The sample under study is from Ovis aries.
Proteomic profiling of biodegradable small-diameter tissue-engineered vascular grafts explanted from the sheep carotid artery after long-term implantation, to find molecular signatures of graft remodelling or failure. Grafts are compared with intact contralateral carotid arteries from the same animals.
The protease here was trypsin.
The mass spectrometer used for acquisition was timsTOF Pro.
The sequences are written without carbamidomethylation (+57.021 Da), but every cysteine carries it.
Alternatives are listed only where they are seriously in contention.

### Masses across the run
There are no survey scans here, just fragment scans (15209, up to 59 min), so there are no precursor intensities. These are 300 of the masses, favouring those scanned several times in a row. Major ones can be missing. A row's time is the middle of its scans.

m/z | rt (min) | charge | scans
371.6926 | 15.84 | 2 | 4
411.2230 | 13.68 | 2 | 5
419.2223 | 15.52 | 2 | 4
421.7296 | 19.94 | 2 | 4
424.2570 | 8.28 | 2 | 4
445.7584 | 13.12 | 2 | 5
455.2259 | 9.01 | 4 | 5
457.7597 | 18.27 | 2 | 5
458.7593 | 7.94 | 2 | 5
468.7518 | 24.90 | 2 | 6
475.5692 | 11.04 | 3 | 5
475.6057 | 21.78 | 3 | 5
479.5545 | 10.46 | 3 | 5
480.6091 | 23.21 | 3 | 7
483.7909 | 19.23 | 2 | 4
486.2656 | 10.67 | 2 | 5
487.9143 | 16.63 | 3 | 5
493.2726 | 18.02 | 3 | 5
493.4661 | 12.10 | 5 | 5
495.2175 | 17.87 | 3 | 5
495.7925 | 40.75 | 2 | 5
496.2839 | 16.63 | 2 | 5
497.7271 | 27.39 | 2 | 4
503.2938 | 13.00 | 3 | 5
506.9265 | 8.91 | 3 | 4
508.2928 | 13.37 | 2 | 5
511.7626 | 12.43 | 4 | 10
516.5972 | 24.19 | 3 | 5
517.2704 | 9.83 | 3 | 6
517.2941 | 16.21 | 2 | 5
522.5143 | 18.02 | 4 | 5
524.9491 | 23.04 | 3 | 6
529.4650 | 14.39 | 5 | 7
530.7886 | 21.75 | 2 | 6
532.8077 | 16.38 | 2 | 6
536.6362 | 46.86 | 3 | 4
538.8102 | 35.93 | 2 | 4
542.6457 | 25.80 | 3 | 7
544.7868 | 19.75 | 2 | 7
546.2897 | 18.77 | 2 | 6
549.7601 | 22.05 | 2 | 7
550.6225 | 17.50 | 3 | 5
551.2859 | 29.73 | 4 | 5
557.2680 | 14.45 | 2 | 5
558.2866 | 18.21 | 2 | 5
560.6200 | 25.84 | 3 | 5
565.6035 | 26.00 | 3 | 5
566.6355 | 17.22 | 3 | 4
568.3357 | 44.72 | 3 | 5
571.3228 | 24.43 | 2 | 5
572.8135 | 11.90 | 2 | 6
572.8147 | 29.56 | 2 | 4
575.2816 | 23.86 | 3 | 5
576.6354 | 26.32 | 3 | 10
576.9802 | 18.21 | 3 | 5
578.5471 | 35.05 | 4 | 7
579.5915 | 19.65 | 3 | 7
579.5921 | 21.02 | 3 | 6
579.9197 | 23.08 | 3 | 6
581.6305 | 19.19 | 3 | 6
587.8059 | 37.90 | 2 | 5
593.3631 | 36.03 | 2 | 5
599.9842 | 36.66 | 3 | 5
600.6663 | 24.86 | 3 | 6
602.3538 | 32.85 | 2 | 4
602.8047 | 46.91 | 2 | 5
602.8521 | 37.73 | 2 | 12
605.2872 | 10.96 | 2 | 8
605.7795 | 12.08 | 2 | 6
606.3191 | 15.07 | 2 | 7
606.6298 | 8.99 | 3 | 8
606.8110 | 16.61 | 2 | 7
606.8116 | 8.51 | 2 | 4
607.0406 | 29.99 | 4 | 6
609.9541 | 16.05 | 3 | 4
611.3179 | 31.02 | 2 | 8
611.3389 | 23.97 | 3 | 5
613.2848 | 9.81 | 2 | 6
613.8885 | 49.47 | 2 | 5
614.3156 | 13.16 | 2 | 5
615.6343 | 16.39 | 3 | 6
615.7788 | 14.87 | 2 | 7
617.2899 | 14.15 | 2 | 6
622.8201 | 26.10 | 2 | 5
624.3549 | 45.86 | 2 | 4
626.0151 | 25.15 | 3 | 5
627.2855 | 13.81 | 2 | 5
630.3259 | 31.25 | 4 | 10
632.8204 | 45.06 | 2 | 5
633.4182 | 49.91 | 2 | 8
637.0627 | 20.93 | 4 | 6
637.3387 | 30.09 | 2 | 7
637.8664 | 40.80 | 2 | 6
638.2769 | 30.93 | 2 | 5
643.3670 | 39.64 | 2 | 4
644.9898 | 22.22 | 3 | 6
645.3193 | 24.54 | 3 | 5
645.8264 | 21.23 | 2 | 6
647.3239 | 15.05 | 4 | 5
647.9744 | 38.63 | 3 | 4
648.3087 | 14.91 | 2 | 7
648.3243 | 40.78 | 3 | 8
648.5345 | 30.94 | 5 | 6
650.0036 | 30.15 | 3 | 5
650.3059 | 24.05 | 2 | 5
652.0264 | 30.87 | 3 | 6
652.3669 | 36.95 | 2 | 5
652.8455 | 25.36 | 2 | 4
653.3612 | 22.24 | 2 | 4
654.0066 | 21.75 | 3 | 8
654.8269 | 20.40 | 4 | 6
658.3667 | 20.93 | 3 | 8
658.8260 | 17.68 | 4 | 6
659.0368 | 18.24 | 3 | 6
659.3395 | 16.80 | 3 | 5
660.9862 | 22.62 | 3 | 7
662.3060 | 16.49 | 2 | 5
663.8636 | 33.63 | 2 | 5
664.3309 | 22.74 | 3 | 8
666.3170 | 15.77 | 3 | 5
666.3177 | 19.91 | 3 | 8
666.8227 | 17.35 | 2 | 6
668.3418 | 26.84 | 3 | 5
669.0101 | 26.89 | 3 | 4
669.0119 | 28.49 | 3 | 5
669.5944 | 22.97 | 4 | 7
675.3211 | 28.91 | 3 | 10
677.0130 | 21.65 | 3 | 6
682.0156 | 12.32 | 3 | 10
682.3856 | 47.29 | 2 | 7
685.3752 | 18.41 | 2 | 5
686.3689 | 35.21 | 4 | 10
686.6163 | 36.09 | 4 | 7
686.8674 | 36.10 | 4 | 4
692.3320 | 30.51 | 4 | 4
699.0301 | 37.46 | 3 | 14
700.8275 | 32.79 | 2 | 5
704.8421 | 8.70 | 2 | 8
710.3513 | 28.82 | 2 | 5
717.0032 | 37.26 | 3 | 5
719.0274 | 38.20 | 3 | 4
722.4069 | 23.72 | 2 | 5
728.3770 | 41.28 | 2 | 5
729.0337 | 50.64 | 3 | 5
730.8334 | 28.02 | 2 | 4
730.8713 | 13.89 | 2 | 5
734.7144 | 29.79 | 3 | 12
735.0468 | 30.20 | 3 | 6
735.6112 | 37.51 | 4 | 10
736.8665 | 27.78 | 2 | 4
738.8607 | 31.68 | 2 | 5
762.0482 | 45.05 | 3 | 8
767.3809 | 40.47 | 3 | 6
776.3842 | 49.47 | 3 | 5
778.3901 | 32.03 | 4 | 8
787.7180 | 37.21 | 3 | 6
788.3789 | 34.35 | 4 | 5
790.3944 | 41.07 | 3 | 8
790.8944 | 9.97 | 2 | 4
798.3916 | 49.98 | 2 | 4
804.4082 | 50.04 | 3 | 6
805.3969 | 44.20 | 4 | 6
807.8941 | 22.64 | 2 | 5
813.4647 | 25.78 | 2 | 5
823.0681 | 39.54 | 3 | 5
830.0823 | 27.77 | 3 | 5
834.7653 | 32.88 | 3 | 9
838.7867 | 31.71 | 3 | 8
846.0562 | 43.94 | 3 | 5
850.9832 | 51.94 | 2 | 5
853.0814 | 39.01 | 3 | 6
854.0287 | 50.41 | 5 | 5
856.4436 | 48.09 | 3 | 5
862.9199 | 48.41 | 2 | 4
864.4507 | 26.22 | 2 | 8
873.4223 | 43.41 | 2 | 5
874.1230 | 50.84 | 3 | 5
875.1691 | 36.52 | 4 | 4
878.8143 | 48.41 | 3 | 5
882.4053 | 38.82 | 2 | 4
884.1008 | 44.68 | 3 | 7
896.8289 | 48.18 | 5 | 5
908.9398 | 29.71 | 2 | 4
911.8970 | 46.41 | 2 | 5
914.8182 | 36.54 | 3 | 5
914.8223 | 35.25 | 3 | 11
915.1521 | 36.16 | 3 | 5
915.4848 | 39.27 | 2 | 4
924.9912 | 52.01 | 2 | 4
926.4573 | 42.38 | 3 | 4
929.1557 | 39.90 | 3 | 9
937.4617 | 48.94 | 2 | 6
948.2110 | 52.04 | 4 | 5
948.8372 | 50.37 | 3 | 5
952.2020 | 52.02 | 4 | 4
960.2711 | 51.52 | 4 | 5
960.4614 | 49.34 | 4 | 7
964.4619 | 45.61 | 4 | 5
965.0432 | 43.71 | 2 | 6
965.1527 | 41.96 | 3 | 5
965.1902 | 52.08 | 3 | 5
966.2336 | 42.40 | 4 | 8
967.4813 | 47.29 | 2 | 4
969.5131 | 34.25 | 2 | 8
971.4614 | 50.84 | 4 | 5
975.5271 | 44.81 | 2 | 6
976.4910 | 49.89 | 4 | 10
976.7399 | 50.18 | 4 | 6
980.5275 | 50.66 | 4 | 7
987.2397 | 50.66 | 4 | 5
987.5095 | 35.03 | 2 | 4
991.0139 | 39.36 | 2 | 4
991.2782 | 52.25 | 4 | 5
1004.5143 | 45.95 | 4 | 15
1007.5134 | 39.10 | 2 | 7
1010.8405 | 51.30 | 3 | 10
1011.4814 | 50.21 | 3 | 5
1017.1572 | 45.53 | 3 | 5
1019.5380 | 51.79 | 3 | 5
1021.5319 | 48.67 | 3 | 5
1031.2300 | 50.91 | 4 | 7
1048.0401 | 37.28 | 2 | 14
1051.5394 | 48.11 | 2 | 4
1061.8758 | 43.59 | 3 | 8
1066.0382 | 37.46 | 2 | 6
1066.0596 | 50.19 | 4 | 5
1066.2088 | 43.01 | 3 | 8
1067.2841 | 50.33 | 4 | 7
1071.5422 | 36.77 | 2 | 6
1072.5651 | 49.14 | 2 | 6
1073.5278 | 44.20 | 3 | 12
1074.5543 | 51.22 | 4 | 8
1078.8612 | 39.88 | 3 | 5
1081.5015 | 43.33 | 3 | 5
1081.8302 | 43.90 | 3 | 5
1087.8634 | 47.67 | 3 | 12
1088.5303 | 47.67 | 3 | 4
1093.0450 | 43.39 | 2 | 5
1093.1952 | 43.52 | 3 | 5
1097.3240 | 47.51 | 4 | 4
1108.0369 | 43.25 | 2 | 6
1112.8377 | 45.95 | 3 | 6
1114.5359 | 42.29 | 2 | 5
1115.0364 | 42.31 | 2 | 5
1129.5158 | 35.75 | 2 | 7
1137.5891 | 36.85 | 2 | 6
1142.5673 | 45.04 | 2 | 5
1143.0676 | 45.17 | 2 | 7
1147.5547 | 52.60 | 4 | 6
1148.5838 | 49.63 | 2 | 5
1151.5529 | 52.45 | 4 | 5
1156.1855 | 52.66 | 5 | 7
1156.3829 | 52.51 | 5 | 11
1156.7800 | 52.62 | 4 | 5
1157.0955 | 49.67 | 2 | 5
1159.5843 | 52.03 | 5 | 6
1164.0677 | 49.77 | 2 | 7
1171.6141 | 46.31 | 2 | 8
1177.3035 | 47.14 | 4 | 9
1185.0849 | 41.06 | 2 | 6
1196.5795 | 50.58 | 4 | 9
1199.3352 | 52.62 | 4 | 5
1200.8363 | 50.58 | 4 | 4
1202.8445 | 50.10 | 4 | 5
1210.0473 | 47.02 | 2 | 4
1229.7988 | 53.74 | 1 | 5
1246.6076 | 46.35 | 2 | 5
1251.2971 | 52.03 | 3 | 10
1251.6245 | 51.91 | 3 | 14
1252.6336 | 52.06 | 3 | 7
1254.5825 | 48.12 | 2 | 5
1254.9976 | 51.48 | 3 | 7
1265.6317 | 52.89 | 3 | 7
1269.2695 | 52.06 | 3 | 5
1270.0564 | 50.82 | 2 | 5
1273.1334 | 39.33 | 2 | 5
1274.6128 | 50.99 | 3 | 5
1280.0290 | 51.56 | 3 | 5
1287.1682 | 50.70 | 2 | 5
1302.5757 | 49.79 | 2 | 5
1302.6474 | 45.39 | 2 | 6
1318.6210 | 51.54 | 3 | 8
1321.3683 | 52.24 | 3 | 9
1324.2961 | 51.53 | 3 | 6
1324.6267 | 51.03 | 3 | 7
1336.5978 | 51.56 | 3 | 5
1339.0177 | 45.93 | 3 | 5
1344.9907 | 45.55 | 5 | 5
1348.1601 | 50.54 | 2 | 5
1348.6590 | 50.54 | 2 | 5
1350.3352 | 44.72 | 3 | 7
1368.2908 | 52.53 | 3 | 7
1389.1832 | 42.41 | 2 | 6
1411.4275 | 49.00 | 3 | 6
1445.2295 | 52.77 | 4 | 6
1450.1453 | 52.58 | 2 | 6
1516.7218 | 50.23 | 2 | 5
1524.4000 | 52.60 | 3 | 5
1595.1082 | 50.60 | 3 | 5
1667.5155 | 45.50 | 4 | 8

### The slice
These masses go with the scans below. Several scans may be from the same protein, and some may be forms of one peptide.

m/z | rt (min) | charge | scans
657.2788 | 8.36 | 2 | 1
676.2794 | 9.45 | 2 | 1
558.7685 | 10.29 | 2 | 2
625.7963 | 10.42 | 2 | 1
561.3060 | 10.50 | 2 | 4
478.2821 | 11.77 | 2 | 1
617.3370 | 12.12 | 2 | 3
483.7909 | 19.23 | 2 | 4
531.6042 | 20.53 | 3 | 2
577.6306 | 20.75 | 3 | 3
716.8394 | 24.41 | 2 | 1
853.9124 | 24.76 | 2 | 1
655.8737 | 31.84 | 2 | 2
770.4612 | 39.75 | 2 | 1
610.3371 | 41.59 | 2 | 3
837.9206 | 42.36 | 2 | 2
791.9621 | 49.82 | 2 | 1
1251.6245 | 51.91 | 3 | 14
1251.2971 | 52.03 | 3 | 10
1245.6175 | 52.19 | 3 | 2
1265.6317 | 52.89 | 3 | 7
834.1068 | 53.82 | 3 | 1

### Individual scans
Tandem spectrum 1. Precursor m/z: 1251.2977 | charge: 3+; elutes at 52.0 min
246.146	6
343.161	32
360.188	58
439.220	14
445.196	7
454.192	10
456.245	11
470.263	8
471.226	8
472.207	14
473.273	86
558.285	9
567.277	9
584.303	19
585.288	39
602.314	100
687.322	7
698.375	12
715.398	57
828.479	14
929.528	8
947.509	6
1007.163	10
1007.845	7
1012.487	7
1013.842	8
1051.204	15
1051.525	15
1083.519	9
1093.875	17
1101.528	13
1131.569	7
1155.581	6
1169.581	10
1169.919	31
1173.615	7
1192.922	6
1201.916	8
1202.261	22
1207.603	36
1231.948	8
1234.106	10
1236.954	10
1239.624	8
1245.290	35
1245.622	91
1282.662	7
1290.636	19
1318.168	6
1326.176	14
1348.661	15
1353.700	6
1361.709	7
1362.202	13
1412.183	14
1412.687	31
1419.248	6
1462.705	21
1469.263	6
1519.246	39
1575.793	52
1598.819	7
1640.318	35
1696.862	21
Sequence: TIDDLEETLASAKEENVEIHQTLDQTLLELNNL, 99%
Explained peaks: y_5 = 602.314, parent-NH3^3 = 1245.622, y_4 = 473.273, y_3 = 360.188, y_6 = 715.398, b_28^2 = 1575.793, y_5-NH3 = 585.288, b_27^2 = 1519.246, b_29^2 = 1640.318, parent-H2O^3 = 1245.290, y_3-NH3 = 343.161, b_25^2 13C = 1412.687, b_26^2 = 1462.705, b_30^2 = 1696.862, b_23^2 = 1290.636, y_5-H2O = 584.303, b_25^2 = 1412.183, y_7 = 828.479, y_23^2 = 1326.176, int(EENV) = 472.207, b_10 = 1101.528, y_24^2 13C = 1362.202, y_6-NH3 = 698.375, y_4-NH3 = 456.245, b_22^2 = 1234.106, b_5 = 558.285, b_10-H2O = 1083.519, int(LELN) = 470.263, y_8 = 929.528, b_6 = 687.322, y_24^2 = 1361.709, b_9-H2O = 1012.487, b_4 = 445.196, y_22^2 = 1282.662, y_2 = 246.146, y_10-NH3 = 1155.581, y_16^2 = 947.509

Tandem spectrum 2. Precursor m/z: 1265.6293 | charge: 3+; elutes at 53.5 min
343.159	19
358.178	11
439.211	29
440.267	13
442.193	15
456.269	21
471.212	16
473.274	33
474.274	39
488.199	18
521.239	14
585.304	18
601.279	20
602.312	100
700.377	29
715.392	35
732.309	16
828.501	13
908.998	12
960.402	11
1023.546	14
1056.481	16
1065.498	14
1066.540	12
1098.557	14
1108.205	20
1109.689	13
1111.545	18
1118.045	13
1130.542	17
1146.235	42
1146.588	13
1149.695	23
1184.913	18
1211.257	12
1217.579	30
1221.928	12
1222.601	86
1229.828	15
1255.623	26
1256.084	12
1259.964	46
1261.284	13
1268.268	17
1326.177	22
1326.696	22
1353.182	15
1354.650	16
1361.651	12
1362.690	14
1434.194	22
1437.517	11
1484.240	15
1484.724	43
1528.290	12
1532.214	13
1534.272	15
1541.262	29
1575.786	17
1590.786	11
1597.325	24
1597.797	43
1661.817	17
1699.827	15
Sequence: [+43.0058]-TIDDLEETLASAKEENVEIHQTLDQTLLELNNL, 30%
Explained peaks: y_5 = 602.312, parent-NH3^3 = 1259.964, y_28^2 = 1597.797, y_6 = 715.392, y_4 = 473.274, b_22^2 = 1255.623, y_23^2 = 1326.177, b_5 = 601.279, y_3-NH3 = 343.159, b_4 = 488.199, b_29^2 = 1661.817, y_24-NH3^2 = 1353.182, b_27-NH3^2 = 1532.214, b_8 = 960.402

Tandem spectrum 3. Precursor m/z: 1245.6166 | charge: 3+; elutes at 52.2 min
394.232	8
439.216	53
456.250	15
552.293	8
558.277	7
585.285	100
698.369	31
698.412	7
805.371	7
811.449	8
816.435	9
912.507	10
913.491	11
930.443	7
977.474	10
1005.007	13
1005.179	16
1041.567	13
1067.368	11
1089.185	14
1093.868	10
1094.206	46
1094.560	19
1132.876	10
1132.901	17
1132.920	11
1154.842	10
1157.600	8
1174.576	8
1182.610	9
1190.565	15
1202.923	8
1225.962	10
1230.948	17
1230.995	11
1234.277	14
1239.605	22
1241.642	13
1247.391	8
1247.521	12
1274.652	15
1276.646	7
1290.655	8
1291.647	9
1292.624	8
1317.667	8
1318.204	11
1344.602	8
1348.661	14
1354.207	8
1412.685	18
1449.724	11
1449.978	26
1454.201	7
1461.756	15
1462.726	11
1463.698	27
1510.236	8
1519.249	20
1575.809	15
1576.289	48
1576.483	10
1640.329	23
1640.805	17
Sequence: TIDDLEETLASAKEENVEIHQTLDQTLLELN[-17.0265]NL, 20%; alternatively TIDDLEETLASAKEENVEIHQTLDQTLLELNN[-17.0265]L, 20%
The fragments leave the site open.
Explained peaks, taking the likeliest candidate: y_5 = 585.285, y_4-NH3 = 439.216, y_6 = 698.369, b_29^2 = 1640.329, parent-H2O^3 = 1239.605, b_27^2 = 1519.249, y_4 = 456.250, b_28^2 = 1575.809, b_26^2 = 1462.726, y_8 = 912.507, b_23^2 = 1290.655, y_7 = 811.449, b_27-H2O^2 = 1510.236, y_20^2 = 1174.576, y_23^2 = 1317.667, b_5 = 558.277, b_26-NH3^2 = 1454.201

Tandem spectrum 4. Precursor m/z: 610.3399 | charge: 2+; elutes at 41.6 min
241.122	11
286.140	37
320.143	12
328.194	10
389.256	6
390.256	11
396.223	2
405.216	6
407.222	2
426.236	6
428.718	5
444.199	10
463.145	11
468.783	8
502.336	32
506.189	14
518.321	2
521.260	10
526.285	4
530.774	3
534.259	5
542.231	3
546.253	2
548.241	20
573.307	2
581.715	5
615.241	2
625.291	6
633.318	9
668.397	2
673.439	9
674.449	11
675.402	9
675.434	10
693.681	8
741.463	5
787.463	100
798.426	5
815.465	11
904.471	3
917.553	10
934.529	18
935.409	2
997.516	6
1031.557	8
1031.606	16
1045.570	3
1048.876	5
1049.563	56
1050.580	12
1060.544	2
Sequence: AVDFN[+0.9840]GILTIR, 98%
Explained peaks: y_7 = 787.463, y_9 = 1049.563, b_3 = 286.140, y_4 = 502.336, b_5 = 548.241, y_8 = 934.529, y_9-H2O = 1031.557, y_3 = 389.256, b_10 = 1045.570

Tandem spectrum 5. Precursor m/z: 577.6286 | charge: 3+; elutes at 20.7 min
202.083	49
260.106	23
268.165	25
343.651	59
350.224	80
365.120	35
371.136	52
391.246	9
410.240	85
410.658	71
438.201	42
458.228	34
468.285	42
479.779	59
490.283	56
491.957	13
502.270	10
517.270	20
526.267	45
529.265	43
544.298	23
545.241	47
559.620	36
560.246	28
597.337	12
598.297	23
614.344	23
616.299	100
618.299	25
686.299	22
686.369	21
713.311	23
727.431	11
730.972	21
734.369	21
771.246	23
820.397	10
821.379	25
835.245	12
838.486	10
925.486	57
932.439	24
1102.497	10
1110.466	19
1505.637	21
Sequence: LGKDVTLECVSAGEPR, 90%
Explained peaks: y_6 = 616.299, y_5 = 529.265, y_8^2 = 438.201, y_4 = 458.228, y_6-H2O = 598.297, b_6 = 614.344, b_7 = 727.431

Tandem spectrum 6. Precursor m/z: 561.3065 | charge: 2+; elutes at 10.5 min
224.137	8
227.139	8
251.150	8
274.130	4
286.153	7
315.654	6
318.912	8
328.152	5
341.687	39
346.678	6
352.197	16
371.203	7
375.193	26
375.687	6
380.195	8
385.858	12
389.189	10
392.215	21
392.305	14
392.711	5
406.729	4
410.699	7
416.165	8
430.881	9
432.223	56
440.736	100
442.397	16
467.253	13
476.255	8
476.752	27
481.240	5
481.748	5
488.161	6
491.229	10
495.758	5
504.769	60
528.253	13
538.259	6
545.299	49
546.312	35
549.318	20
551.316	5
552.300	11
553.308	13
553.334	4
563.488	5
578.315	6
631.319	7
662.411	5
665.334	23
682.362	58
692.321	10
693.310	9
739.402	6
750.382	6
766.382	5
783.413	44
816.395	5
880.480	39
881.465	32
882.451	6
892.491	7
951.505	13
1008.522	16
Sequence: IGAPTHLEQR, 99%
Explained peaks: y_7^2 = 440.736, y_9^2 = 504.769, y_5 = 682.362, y_3 = 432.223, y_4 = 545.299, y_6 = 783.413, y_5^2 = 341.687, y_7 = 880.480, y_5-NH3 = 665.334, y_6^2 = 392.215, int(THL) = 352.197, y_9 = 1008.522, y_8 = 951.505, y_8-H2O^2 = 467.253, parent-H2O^2 = 552.300, b_3-H2O = 224.137, int(HLE) = 380.195, y_8^2 = 476.255, int(HL) = 251.150, y_2-NH3 = 286.153, y_6-NH3 = 766.382, int(THLE) = 481.240, y_9-H2O^2 = 495.758

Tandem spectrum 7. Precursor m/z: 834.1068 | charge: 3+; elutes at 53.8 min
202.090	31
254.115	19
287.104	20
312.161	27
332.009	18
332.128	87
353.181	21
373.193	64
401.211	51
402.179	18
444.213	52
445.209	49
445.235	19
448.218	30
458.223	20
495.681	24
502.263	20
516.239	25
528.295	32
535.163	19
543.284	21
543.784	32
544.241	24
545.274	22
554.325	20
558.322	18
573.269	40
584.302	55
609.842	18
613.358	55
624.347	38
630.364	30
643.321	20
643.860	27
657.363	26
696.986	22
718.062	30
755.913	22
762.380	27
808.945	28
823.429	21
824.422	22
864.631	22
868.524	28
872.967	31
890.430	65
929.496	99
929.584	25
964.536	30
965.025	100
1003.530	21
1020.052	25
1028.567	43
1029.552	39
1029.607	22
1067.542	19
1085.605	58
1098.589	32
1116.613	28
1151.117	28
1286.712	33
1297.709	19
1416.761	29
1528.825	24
Sequence: AEMLQALQSLEAVLIQTVYDHK, 90%
Explained peaks: b_3 = 332.128, y_7 = 890.430, int(MLQ) = 373.193, b_4 = 445.209, y_18^2 = 1028.567, b_5 = 573.269, y_11 = 1286.712, y_9-H2O = 1098.589, y_17^2 = 964.536, y_9 = 1116.613, y_6 = 762.380, y_11^2 = 643.860, y_18-NH3^2 = 1020.052, y_4-H2O = 544.241, y_13 = 1528.825, y_13-H2O^2 = 755.913, a_5 = 545.274, y_8 = 1003.530, int(QSLE) = 458.223, y_8^2 = 502.263, y_5-H2O = 643.321, b_10-H2O = 1067.542

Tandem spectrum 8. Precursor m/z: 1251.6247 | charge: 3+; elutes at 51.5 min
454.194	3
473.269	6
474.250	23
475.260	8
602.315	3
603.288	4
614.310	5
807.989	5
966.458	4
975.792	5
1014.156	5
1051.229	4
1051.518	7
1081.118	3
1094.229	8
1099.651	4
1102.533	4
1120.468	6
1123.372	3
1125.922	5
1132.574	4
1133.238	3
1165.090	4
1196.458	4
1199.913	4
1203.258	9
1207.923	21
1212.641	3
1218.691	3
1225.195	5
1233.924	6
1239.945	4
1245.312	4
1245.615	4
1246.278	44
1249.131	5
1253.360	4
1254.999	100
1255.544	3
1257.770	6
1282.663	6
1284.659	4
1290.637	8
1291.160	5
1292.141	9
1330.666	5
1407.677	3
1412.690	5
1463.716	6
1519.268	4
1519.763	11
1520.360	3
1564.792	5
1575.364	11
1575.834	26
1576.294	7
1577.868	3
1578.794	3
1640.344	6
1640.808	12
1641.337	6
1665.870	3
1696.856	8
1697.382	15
Sequence: not identified

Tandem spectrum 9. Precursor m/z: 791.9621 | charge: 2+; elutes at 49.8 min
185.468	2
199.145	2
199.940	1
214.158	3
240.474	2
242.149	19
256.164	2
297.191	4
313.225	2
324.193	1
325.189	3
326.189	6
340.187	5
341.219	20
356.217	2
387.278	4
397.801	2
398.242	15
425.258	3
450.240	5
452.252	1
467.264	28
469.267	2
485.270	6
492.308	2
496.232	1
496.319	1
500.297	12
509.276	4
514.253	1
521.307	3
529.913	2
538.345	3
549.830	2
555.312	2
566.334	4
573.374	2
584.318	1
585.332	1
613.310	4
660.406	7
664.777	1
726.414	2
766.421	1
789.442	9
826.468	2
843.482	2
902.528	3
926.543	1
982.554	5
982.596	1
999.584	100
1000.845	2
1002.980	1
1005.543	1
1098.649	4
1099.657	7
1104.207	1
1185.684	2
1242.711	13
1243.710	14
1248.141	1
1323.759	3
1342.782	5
Sequence: [+43.0058]-VVVGSVPLESSVLVR, 85%
Explained peaks: y_9 = 999.584, b_5-H2O = 467.264, b_3 = 341.219, b_2 = 242.149, b_4 = 398.242, y_12 13C = 1243.710, y_12 = 1242.711, y_9^2 = 500.297, y_7 = 789.442, y_6 = 660.406, b_5 = 485.270, y_9-NH3 = 982.554, int(PLE) = 340.187, b_6-H2O = 566.334, y_10 = 1098.649, y_3 = 387.278, y_8 = 902.528, y_13-H2O = 1323.759, a_2 = 214.158, int(VVG) = 256.164, a_3 = 313.225, y_11 = 1185.684, y_10^2 = 549.830, y_5 = 573.374, int(VV) = 199.145, int(PLESS) = 514.253

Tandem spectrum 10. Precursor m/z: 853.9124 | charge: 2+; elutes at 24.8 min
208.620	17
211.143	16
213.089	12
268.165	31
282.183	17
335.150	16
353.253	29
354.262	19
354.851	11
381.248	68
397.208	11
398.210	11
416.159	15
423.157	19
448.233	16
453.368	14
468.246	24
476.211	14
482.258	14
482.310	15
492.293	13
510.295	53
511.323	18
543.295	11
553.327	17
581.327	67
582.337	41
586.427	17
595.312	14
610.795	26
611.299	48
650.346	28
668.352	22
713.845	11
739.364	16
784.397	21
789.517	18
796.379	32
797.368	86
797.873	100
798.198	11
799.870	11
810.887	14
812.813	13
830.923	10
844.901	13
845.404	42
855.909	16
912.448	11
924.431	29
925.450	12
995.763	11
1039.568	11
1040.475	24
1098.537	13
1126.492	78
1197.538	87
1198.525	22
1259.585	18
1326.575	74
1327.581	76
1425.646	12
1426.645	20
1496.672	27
Sequence: LPAVEASDQGQYLCR, 99%
Explained peaks: y_14^2 13C = 797.873, y_10 = 1197.538, y_14^2 = 797.368, y_9 = 1126.492, y_11 13C = 1327.581, y_11 = 1326.575, b_4 = 381.248, b_6 = 581.327, b_5 = 510.295, y_4 = 611.299, parent-NH3^2 = 845.404, y_6 = 796.379, int(PAV) = 268.165, a_4 = 353.253, y_7 = 924.431, b_7-H2O = 650.346, y_13 = 1496.672, int(PAVEA) = 468.246, b_7 = 668.352, y_12 13C = 1426.645, b_12 = 1259.585, b_3 = 282.183, b_2 = 211.143, y_2 = 335.150, y_3 = 448.233, y_5 = 739.364, parent-H2O^2 = 844.901, y_12 = 1425.646, int(PAVE) = 397.208

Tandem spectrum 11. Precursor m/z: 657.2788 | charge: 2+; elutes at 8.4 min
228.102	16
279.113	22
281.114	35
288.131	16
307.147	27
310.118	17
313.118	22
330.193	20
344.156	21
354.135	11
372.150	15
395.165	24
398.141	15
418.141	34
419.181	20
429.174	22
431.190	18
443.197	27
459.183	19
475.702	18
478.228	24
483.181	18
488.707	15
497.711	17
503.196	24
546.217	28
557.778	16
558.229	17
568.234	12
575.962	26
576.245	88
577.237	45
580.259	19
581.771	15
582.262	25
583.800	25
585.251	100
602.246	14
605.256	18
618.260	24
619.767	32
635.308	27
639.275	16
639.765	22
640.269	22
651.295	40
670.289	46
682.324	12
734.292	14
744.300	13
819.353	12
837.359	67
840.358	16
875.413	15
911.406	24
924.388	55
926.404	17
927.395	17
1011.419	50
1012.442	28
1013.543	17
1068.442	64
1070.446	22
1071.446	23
Sequence: GSTGSSGEACLCK, 99%
Explained peaks: y_11^2 = 585.251, y_11-H2O^2 = 576.245, y_7 = 837.359, y_10 = 1068.442, y_8 = 924.388, y_9 = 1011.419, y_5 = 651.295, int(GEAC) = 418.141, y_12-H2O^2 = 619.767, y_2 = 307.147, y_7^2 = 419.181, b_6-H2O = 459.183, y_4 = 580.259, b_3-H2O = 228.102, b_5-H2O = 372.150, b_9 = 734.292, y_7-H2O = 819.353

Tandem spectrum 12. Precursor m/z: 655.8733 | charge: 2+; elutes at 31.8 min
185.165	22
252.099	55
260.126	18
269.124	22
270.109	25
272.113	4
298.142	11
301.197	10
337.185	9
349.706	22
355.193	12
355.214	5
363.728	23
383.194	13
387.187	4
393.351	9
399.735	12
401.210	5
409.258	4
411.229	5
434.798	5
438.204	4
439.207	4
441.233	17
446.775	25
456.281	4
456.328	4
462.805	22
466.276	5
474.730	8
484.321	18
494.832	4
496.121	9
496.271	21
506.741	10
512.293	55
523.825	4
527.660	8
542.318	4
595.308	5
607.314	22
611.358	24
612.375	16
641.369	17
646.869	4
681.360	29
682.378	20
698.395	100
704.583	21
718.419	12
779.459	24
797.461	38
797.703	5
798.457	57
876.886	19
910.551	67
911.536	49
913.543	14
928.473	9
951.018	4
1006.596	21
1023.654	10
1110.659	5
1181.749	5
Sequence: EASIIVSVLHSR, 99%
Explained peaks: y_6 = 698.395, y_8 = 910.551, y_4 = 512.293, y_7 = 797.461, y_6-NH3 = 681.360, y_8-H2O^2 = 446.775, b_3-H2O = 270.109, y_5 = 611.358, y_7-H2O = 779.459, y_6^2 = 349.706, b_5-H2O = 496.271, y_9-NH3 = 1006.596, b_7-H2O = 682.378, a_3 = 260.126, b_4-H2O = 383.194, b_4 = 401.210, y_10 = 1110.659, parent-H2O^2 = 646.869

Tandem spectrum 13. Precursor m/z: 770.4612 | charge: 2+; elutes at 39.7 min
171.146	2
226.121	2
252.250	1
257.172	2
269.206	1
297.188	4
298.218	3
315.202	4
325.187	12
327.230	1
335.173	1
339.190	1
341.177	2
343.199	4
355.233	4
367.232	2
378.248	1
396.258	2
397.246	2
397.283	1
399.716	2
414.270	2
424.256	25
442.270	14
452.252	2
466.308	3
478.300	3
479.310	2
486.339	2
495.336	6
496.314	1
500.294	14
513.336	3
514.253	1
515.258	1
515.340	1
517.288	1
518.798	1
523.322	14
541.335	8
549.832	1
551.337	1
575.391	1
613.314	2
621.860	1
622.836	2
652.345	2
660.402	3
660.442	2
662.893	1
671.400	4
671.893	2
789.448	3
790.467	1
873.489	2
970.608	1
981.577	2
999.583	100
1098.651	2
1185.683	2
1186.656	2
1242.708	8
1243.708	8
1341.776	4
Relative to scan 9, this peptide measures about 43.00 Da lighter. Shared peaks include that scan's y_6, y_7, y_9, y_9^2, y_10, y_10^2, y_11 and y_12. Moved by the same mass: that scan's b_3 to 298.218, b_4 to 355.233, b_5 to 442.270.
Sequence: VVVGSVPLESSVLVR, 99%
Explained peaks: y_9 = 999.583, b_5-H2O = 424.256, y_9^2 = 500.294, b_5 = 442.270, b_6-H2O = 523.322, b_6 = 541.335, y_12 13C = 1243.708, y_12 = 1242.708, b_4 = 355.233, int(VVGS) = 343.199, y_13^2 = 671.400, y_13 = 1341.776, b_3 = 298.218, y_7 = 789.448, y_6 = 660.402, a_2 = 171.146, y_4 = 486.339, a_5 = 414.270, y_11 = 1185.683, int(SVPL) = 397.246, y_10 = 1098.651, y_9-H2O = 981.577, y_10^2 = 549.832, int(PLESS) = 514.253, y_12^2 = 621.860

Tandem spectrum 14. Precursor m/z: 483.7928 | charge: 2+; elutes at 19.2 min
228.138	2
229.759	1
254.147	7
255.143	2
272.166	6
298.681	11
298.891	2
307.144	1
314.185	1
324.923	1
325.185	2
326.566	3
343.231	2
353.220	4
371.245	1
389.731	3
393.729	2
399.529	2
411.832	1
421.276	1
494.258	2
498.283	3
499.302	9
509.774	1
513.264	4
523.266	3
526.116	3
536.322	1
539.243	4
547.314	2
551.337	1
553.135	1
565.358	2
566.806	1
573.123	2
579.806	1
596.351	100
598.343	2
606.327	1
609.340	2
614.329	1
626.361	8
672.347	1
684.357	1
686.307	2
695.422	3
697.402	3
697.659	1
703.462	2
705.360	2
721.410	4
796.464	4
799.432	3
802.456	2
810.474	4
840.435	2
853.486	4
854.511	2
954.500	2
Sequence: LGTVPQVPR, 99%
Explained peaks: b_6 = 596.351, y_5^2 = 298.681, y_4 = 499.302, b_3-H2O = 254.147, b_3 = 272.166, b_4-H2O = 353.220, y_8 = 853.486, y_7 = 796.464, b_7 = 695.422, y_7-H2O^2 = 389.731, y_2-NH3 = 255.143, int(QV) = 228.138, y_3 = 371.245

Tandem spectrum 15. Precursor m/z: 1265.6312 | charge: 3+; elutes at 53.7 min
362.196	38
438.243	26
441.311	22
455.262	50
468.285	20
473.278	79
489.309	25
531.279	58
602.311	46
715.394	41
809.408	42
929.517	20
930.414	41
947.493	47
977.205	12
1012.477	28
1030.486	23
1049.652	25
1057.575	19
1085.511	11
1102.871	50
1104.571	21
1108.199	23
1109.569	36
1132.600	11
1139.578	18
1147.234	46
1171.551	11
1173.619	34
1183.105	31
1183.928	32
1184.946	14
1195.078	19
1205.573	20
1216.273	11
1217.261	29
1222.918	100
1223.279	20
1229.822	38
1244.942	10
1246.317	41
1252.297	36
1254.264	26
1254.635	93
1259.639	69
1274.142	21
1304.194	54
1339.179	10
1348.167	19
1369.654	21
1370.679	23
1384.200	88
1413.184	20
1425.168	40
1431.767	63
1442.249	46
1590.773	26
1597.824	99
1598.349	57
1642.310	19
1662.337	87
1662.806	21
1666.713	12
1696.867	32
Sequence: TIDDLEETLASAK[+43.0058]EENVEIHQTLDQTLLELNNL, 40%
Explained peaks: y_4 = 473.278, parent-H2O^3 = 1259.639, y_4-H2O = 455.262, y_16^2 = 947.493, y_5 = 602.311, y_6 = 715.394, b_25-NH3^2 = 1425.168, y_19-H2O^2 = 1109.569, y_20^2 = 1183.105, b_9-H2O = 1012.477, b_9 = 1030.486, b_24^2 = 1369.654, y_8 = 929.517, y_9 = 1057.575, y_23-NH3^2 = 1339.179

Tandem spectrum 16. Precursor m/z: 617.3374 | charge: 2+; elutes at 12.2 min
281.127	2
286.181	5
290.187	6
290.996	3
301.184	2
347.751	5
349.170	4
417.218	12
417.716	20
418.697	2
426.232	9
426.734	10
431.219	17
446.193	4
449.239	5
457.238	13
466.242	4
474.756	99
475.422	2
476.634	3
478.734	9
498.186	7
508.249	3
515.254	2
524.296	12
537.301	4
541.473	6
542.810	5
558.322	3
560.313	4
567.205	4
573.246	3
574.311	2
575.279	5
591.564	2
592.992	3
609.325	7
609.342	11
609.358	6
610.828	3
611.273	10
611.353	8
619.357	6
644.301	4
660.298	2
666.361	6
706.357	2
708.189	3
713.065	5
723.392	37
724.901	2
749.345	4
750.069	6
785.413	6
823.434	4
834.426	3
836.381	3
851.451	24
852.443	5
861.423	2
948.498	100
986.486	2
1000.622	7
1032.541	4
Sequence: SVVPQGGPHSLR, 99%
Explained peaks: y_9 = 948.498, y_9^2 = 474.756, y_7 = 723.392, y_8 = 851.451, y_8-NH3^2 = 417.716, y_8-H2O^2 = 417.218, y_10^2 = 524.296, y_5 = 609.342, y_8^2 13C = 426.734, y_8^2 = 426.232, y_6 = 666.361, b_3 = 286.181, y_9-NH3^2 = 466.242, y_8-NH3 = 834.426, y_7-NH3 = 706.357

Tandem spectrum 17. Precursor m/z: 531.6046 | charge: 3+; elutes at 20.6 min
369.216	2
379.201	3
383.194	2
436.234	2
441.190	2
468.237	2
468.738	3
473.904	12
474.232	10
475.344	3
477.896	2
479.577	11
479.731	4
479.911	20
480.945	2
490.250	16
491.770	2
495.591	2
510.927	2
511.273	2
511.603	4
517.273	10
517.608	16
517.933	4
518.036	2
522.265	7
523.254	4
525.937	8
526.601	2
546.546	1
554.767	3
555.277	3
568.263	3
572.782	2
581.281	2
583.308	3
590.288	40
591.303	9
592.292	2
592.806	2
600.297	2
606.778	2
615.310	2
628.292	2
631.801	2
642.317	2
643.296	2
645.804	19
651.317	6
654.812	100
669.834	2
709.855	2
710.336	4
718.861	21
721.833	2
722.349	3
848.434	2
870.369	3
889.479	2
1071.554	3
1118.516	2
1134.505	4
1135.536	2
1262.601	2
Sequence: [+43.0058]-LKEAETRAEFAER, 85%
Explained peaks: y_11^2 = 654.812, y_10^2 = 590.288, y_12^2 = 718.861, y_11-H2O^2 = 645.804, y_8^2 = 490.250, y_12^3 = 479.577, parent-NH3^3 = 525.937, y_4 = 522.265, y_5 = 651.317, y_12-NH3^2 = 710.336, b_9 = 1071.554, y_6 = 722.349, y_9^2 = 554.767, b_7^2 = 436.234, b_4-NH3 = 468.237, y_10-H2O^2 = 581.281, b_12^2 = 709.855

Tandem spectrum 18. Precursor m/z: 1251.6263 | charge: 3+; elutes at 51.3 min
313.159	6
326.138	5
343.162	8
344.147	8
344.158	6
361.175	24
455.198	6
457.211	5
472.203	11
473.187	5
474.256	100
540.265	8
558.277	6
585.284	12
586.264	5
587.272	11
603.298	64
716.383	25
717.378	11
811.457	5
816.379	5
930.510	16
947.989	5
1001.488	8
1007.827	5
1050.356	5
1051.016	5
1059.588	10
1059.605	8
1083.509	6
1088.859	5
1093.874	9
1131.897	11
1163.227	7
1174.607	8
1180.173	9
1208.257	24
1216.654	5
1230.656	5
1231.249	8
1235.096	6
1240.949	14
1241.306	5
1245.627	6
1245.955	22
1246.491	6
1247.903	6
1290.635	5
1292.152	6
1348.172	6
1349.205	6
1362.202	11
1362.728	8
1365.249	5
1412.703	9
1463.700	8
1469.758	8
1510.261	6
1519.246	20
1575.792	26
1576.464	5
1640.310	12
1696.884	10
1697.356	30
Against scan 1, the neutral mass is about 0.99 Da heavier. The peaks in common include that scan's b_5, b_23^2, b_27^2, b_28^2 and b_29^2. Shifted by that mass: that scan's y_3 to 361.175, y_4 to 474.256, y_5 to 603.298, y_6 to 716.383, y_8 to 930.510.
Sequence: TIDDLEETLASAKEENVEIHQTLDQTLLELNN[+0.9840]L, 60%; alternatively TIDDLEETLASAKEENVEIHQTLDQTLLELN[+0.9840]NL, 25%
The fragments leave the site open.
Explained peaks, taking the likeliest candidate: y_4 = 474.256, y_5 = 603.298, b_28^2 = 1575.792, y_6 = 716.383, y_3 = 361.175, parent-NH3^3 = 1245.955, b_27^2 = 1519.246, y_8 = 930.510, b_29^2 = 1640.310, y_5-H2O = 585.284, y_24^2 = 1362.202, int(EENV) = 472.203, y_3-H2O = 343.162, y_3-NH3 = 344.147, b_5-H2O = 540.265, b_5 = 558.277, parent-H2O^3 = 1245.627, b_27-H2O^2 = 1510.261, b_10-H2O = 1083.509, b_23^2 = 1290.635, y_16^2 = 947.989, y_7-H2O = 811.457, int(DDLE) = 473.187, b_19^2 = 1051.016

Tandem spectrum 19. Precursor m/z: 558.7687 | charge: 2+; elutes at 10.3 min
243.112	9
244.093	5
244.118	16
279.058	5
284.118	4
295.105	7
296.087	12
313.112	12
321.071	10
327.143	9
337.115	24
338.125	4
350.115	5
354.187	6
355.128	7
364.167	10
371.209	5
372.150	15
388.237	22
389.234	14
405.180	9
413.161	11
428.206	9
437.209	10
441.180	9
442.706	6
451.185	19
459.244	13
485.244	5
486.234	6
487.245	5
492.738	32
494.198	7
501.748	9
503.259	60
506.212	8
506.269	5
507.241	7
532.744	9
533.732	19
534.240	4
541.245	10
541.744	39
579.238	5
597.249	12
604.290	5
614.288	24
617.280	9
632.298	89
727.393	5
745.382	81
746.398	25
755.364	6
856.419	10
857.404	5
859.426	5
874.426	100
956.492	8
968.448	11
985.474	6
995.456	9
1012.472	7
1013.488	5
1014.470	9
Sequence: NQELEDNVR, 99%
Explained peaks: y_7 = 874.426, y_5 = 632.298, y_6 = 745.382, y_4 = 503.259, y_8-H2O^2 = 492.738, b_5 = 614.288, y_3 = 388.237, b_3 = 372.150, b_5-NH3 = 597.249, y_7-H2O = 856.419, y_8^2 = 501.748, b_2 = 243.112, b_3-NH3 = 355.128, y_4-NH3 = 486.234, y_8-NH3 = 985.474, b_4 = 485.244, y_3-NH3 = 371.209, y_7-NH3 = 857.404

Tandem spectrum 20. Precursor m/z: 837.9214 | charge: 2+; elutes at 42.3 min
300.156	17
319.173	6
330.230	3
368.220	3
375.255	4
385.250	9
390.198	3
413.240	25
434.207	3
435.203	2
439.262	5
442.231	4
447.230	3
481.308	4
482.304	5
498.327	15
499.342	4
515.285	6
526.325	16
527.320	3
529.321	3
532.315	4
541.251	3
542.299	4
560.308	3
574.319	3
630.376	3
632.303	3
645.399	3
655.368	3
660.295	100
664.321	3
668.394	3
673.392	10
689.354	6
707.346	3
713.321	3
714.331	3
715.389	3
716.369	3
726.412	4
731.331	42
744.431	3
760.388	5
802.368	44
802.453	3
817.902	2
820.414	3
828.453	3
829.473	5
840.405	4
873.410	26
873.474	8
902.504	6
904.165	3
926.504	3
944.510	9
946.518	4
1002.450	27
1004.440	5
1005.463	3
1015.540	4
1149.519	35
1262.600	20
Sequence: GELLLFEAAAPEDSGR, 99%
Explained peaks: y_6 = 660.295, y_8 = 802.368, y_7 = 731.331, y_11 = 1149.519, y_10 = 1002.450, y_9 = 873.410, b_4 = 413.240, y_12 = 1262.600, b_3 = 300.156, b_5 = 526.325, a_5 = 498.327, b_6 = 673.392, b_9 = 944.510, b_8 = 873.474, y_3 = 319.173, b_10 = 1015.540, a_6 = 645.399, y_7-H2O = 713.321, b_9-H2O = 926.504

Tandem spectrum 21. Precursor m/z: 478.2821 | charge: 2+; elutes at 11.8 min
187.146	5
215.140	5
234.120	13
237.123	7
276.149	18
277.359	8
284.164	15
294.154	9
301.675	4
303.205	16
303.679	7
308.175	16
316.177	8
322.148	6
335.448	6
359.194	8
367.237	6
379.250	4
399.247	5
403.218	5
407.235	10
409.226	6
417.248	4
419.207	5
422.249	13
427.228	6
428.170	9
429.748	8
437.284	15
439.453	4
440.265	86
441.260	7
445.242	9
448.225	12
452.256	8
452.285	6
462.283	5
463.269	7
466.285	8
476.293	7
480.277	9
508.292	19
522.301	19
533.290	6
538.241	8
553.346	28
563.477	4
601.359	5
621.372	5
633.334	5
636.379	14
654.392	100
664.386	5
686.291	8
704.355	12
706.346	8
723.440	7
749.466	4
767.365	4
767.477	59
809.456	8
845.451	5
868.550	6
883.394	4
Sequence: STLTIHGVK, 99%
Explained peaks: y_6 = 654.392, y_4 = 440.265, y_7 = 767.477, y_5 = 553.346, y_3 = 303.205, b_3-H2O = 284.164, y_6-H2O = 636.379, y_4-H2O = 422.249, int(HGV) = 294.154, b_8 = 809.456, b_4 = 403.218, int(TL) = 215.140, y_7-H2O = 749.466

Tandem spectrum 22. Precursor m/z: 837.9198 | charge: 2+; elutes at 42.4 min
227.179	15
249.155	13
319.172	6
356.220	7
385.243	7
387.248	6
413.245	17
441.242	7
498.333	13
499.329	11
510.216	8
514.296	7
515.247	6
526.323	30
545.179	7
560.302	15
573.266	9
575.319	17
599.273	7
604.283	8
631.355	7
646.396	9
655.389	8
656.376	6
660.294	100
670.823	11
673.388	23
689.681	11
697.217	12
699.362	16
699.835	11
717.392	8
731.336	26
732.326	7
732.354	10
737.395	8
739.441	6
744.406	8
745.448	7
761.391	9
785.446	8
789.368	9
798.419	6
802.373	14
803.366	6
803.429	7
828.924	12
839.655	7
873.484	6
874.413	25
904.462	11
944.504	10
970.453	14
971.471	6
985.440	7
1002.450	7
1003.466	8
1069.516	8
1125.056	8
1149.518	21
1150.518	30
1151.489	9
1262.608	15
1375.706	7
Same precursor as scan 20 and at about the same time. Recurring here: that scan's b_9, y_3, y_6, y_7, y_8, y_10, y_11 and y_12.
Sequence: GELLLFEAAAPEDSGR, 99%
Explained peaks: y_6 = 660.294, y_11 13C = 1150.518, b_5 = 526.323, y_7 = 731.336, b_6 = 673.388, y_11 = 1149.518, b_4 = 413.245, y_12 = 1262.608, y_8 = 802.373, a_5 = 498.333, parent-H2O^2 = 828.924, b_9 = 944.504, b_6-H2O = 655.389, y_13 = 1375.706, y_10 = 1002.450, a_4 = 385.243, int(ELL) = 356.220, y_10-NH3 = 985.440, y_3 = 319.172, b_8 = 873.484

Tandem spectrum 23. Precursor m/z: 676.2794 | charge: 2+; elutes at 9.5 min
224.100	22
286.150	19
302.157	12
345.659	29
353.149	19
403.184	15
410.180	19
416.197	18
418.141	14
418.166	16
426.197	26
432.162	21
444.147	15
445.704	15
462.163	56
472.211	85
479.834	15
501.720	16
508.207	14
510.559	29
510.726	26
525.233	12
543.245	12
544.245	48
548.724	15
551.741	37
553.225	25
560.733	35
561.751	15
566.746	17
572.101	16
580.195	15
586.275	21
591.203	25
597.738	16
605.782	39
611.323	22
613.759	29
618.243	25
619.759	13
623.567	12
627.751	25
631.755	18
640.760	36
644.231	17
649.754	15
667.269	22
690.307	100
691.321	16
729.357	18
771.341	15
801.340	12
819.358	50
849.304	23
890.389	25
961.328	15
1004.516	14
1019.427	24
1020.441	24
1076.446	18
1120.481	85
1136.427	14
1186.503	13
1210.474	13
Sequence: ACTEAEFACHR, 99%
Explained peaks: y_5 = 690.307, y_3 = 472.211, y_9 = 1120.481, b_4 = 462.163, y_6 = 819.358, y_9-H2O^2 = 551.741, y_10^2 = 640.760, y_5^2 = 345.659, y_7 = 890.389, y_8 = 1019.427, parent-H2O^2 = 667.269, y_6^2 = 410.180, y_10-H2O^2 = 631.755, b_6-H2O = 644.231, b_4-H2O = 444.147, y_7^2 = 445.704, y_4-H2O = 525.233, y_4 = 543.245, y_6-H2O = 801.340

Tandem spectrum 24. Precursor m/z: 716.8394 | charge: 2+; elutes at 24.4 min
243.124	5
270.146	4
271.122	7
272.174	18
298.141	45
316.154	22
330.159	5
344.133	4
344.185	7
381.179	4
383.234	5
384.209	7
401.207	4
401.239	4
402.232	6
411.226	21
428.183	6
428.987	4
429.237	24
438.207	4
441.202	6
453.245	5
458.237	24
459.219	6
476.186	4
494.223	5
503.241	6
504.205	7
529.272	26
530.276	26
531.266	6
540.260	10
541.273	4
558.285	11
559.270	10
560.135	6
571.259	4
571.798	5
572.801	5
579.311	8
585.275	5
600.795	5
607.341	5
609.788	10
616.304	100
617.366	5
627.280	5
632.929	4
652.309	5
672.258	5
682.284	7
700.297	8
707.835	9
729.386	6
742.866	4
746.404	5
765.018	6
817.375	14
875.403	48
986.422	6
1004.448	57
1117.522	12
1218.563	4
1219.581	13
Compared with scan 5, the neutral mass is about 298.20 Da lighter. Shared peaks include that scan's y_4, y_5, y_6 and y_8^2. Shifted by that mass: that scan's b_6 to 316.154 (b_3 here), b_7 to 429.237 (b_4 here).
Sequence: DVTLECVSAGEPR, 99%
Explained peaks: y_6 = 616.304, y_9 = 1004.448, y_8 = 875.403, b_3-H2O = 298.141, y_5 = 529.272, b_4 = 429.237, y_4 = 458.237, b_3 = 316.154, b_4-H2O = 411.226, y_2 = 272.174, b_7 = 817.375, y_10 = 1117.522, b_5 = 558.285, y_10^2 = 559.270, y_11^2 = 609.788, b_5-H2O = 540.260, parent-H2O^2 = 707.835, b_6-H2O = 700.297, y_9-H2O = 986.422, y_4-NH3 = 441.202, y_9-NH3^2 = 494.223, y_11-H2O^2 = 600.795, y_3 = 401.207, a_4 = 401.239, y_8^2 = 438.207, y_11 = 1218.563

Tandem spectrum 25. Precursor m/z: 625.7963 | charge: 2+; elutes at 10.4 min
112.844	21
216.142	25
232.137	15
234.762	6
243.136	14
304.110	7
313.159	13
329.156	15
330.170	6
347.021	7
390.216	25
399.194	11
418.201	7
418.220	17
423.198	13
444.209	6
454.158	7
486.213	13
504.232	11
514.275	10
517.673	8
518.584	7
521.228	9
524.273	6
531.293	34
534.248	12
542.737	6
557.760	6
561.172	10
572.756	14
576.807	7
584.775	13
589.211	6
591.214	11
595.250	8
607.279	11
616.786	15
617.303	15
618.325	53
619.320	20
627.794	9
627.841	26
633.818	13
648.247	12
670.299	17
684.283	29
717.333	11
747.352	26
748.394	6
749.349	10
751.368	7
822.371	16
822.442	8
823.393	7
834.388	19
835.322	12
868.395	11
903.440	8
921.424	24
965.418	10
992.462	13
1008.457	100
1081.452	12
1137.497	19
Sequence: IESSSESLAN[+0.9840]GR, 95%
Explained peaks: y_10 = 1008.457, y_6 = 618.325, y_5 = 531.293, y_7 = 747.352, y_9 = 921.424, y_8 = 834.388, y_11 = 1137.497, y_2 = 232.137, y_3-H2O = 329.156, parent-H2O^2 = 616.786, b_2 = 243.136, b_5-H2O = 486.213, b_5 = 504.232, b_4-H2O = 399.194, y_4 = 418.201, b_3 = 330.170

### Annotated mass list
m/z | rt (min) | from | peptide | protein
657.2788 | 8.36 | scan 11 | GSTGSSGEACLCK | HSPG2
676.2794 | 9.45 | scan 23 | ACTEAEFACHR | HSPG2
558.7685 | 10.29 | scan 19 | NQELEDNVR | HSPG2
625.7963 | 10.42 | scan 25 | IESSSESLAN[+0.9840]GR | HSPG2
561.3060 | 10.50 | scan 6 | IGAPTHLEQR | HSPG2
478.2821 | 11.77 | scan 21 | STLTIHGVK | HSPG2
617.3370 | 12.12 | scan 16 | SVVPQGGPHSLR | HSPG2
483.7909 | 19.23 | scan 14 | LGTVPQVPR | HSPG2
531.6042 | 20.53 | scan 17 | [+43.0058]-LKEAETRAEFAER | Tropomyosin alpha-4 chain (A0A6P3E0T4)
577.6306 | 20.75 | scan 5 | LGKDVTLECVSAGEPR | HSPG2
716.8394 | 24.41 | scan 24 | DVTLECVSAGEPR | HSPG2
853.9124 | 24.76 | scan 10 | LPAVEASDQGQYLCR | HSPG2
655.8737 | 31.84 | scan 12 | EASIIVSVLHSR | HSPG2
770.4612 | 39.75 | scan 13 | VVVGSVPLESSVLVR | HSPG2
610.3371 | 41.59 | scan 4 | AVDFN[+0.9840]GILTIR | HSPG2
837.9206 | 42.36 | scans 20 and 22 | GELLLFEAAAPEDSGR | HSPG2
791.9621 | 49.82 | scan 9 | [+43.0058]-VVVGSVPLESSVLVR | HSPG2
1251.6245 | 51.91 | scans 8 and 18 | TIDDLEETLASAKEENVEIHQTLDQTLLELNN[+0.9840]L (site uncertain) | Tropomyosin alpha-4 chain (A0A6P3E0T4)
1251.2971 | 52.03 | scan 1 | TIDDLEETLASAKEENVEIHQTLDQTLLELNNL | Tropomyosin alpha-4 chain (A0A6P3E0T4)
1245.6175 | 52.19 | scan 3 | TIDDLEETLASAKEENVEIHQTLDQTLLELN[-17.0265]NL (only a guess) | Tropomyosin alpha-4 chain (A0A6P3E0T4), if the peptide is right
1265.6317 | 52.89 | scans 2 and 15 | TIDDLEETLASAK[+43.0058]EENVEIHQTLDQTLLELNNL (only a guess) | Tropomyosin alpha-4 chain (A0A6P3E0T4), if the peptide is right
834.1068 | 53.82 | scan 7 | AEMLQALQSLEAVLIQTVYDHK | HSPG2

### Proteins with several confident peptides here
- Scans 1, 17 and 18: 2 peptides of Tropomyosin alpha-4 chain (JEQ12_009056, A0A6P3E0T4). These scans cover residues 232-244 and 252-284 of its 284 residues. Scans 2, 3 and 15 may belong here too.
- Scans 4, 5, 6, 7, 9, 10, 11, 12, 13, 14, 16, 19, 20, 21, 22, 23, 24 and 25: 16 peptides of Heparan sulfate proteoglycan 2 (HSPG2, A0AC11E6S3). These scans cover residues 190-209, 463-471, 681-702, 884-896, 1688-1699, 1820-1830, 1922-1936, 2127-2138, 2420-2434, 2549-2560, 3071-3079, 3137-3152, 3160-3169 and 3357-3372 of its 4401 residues.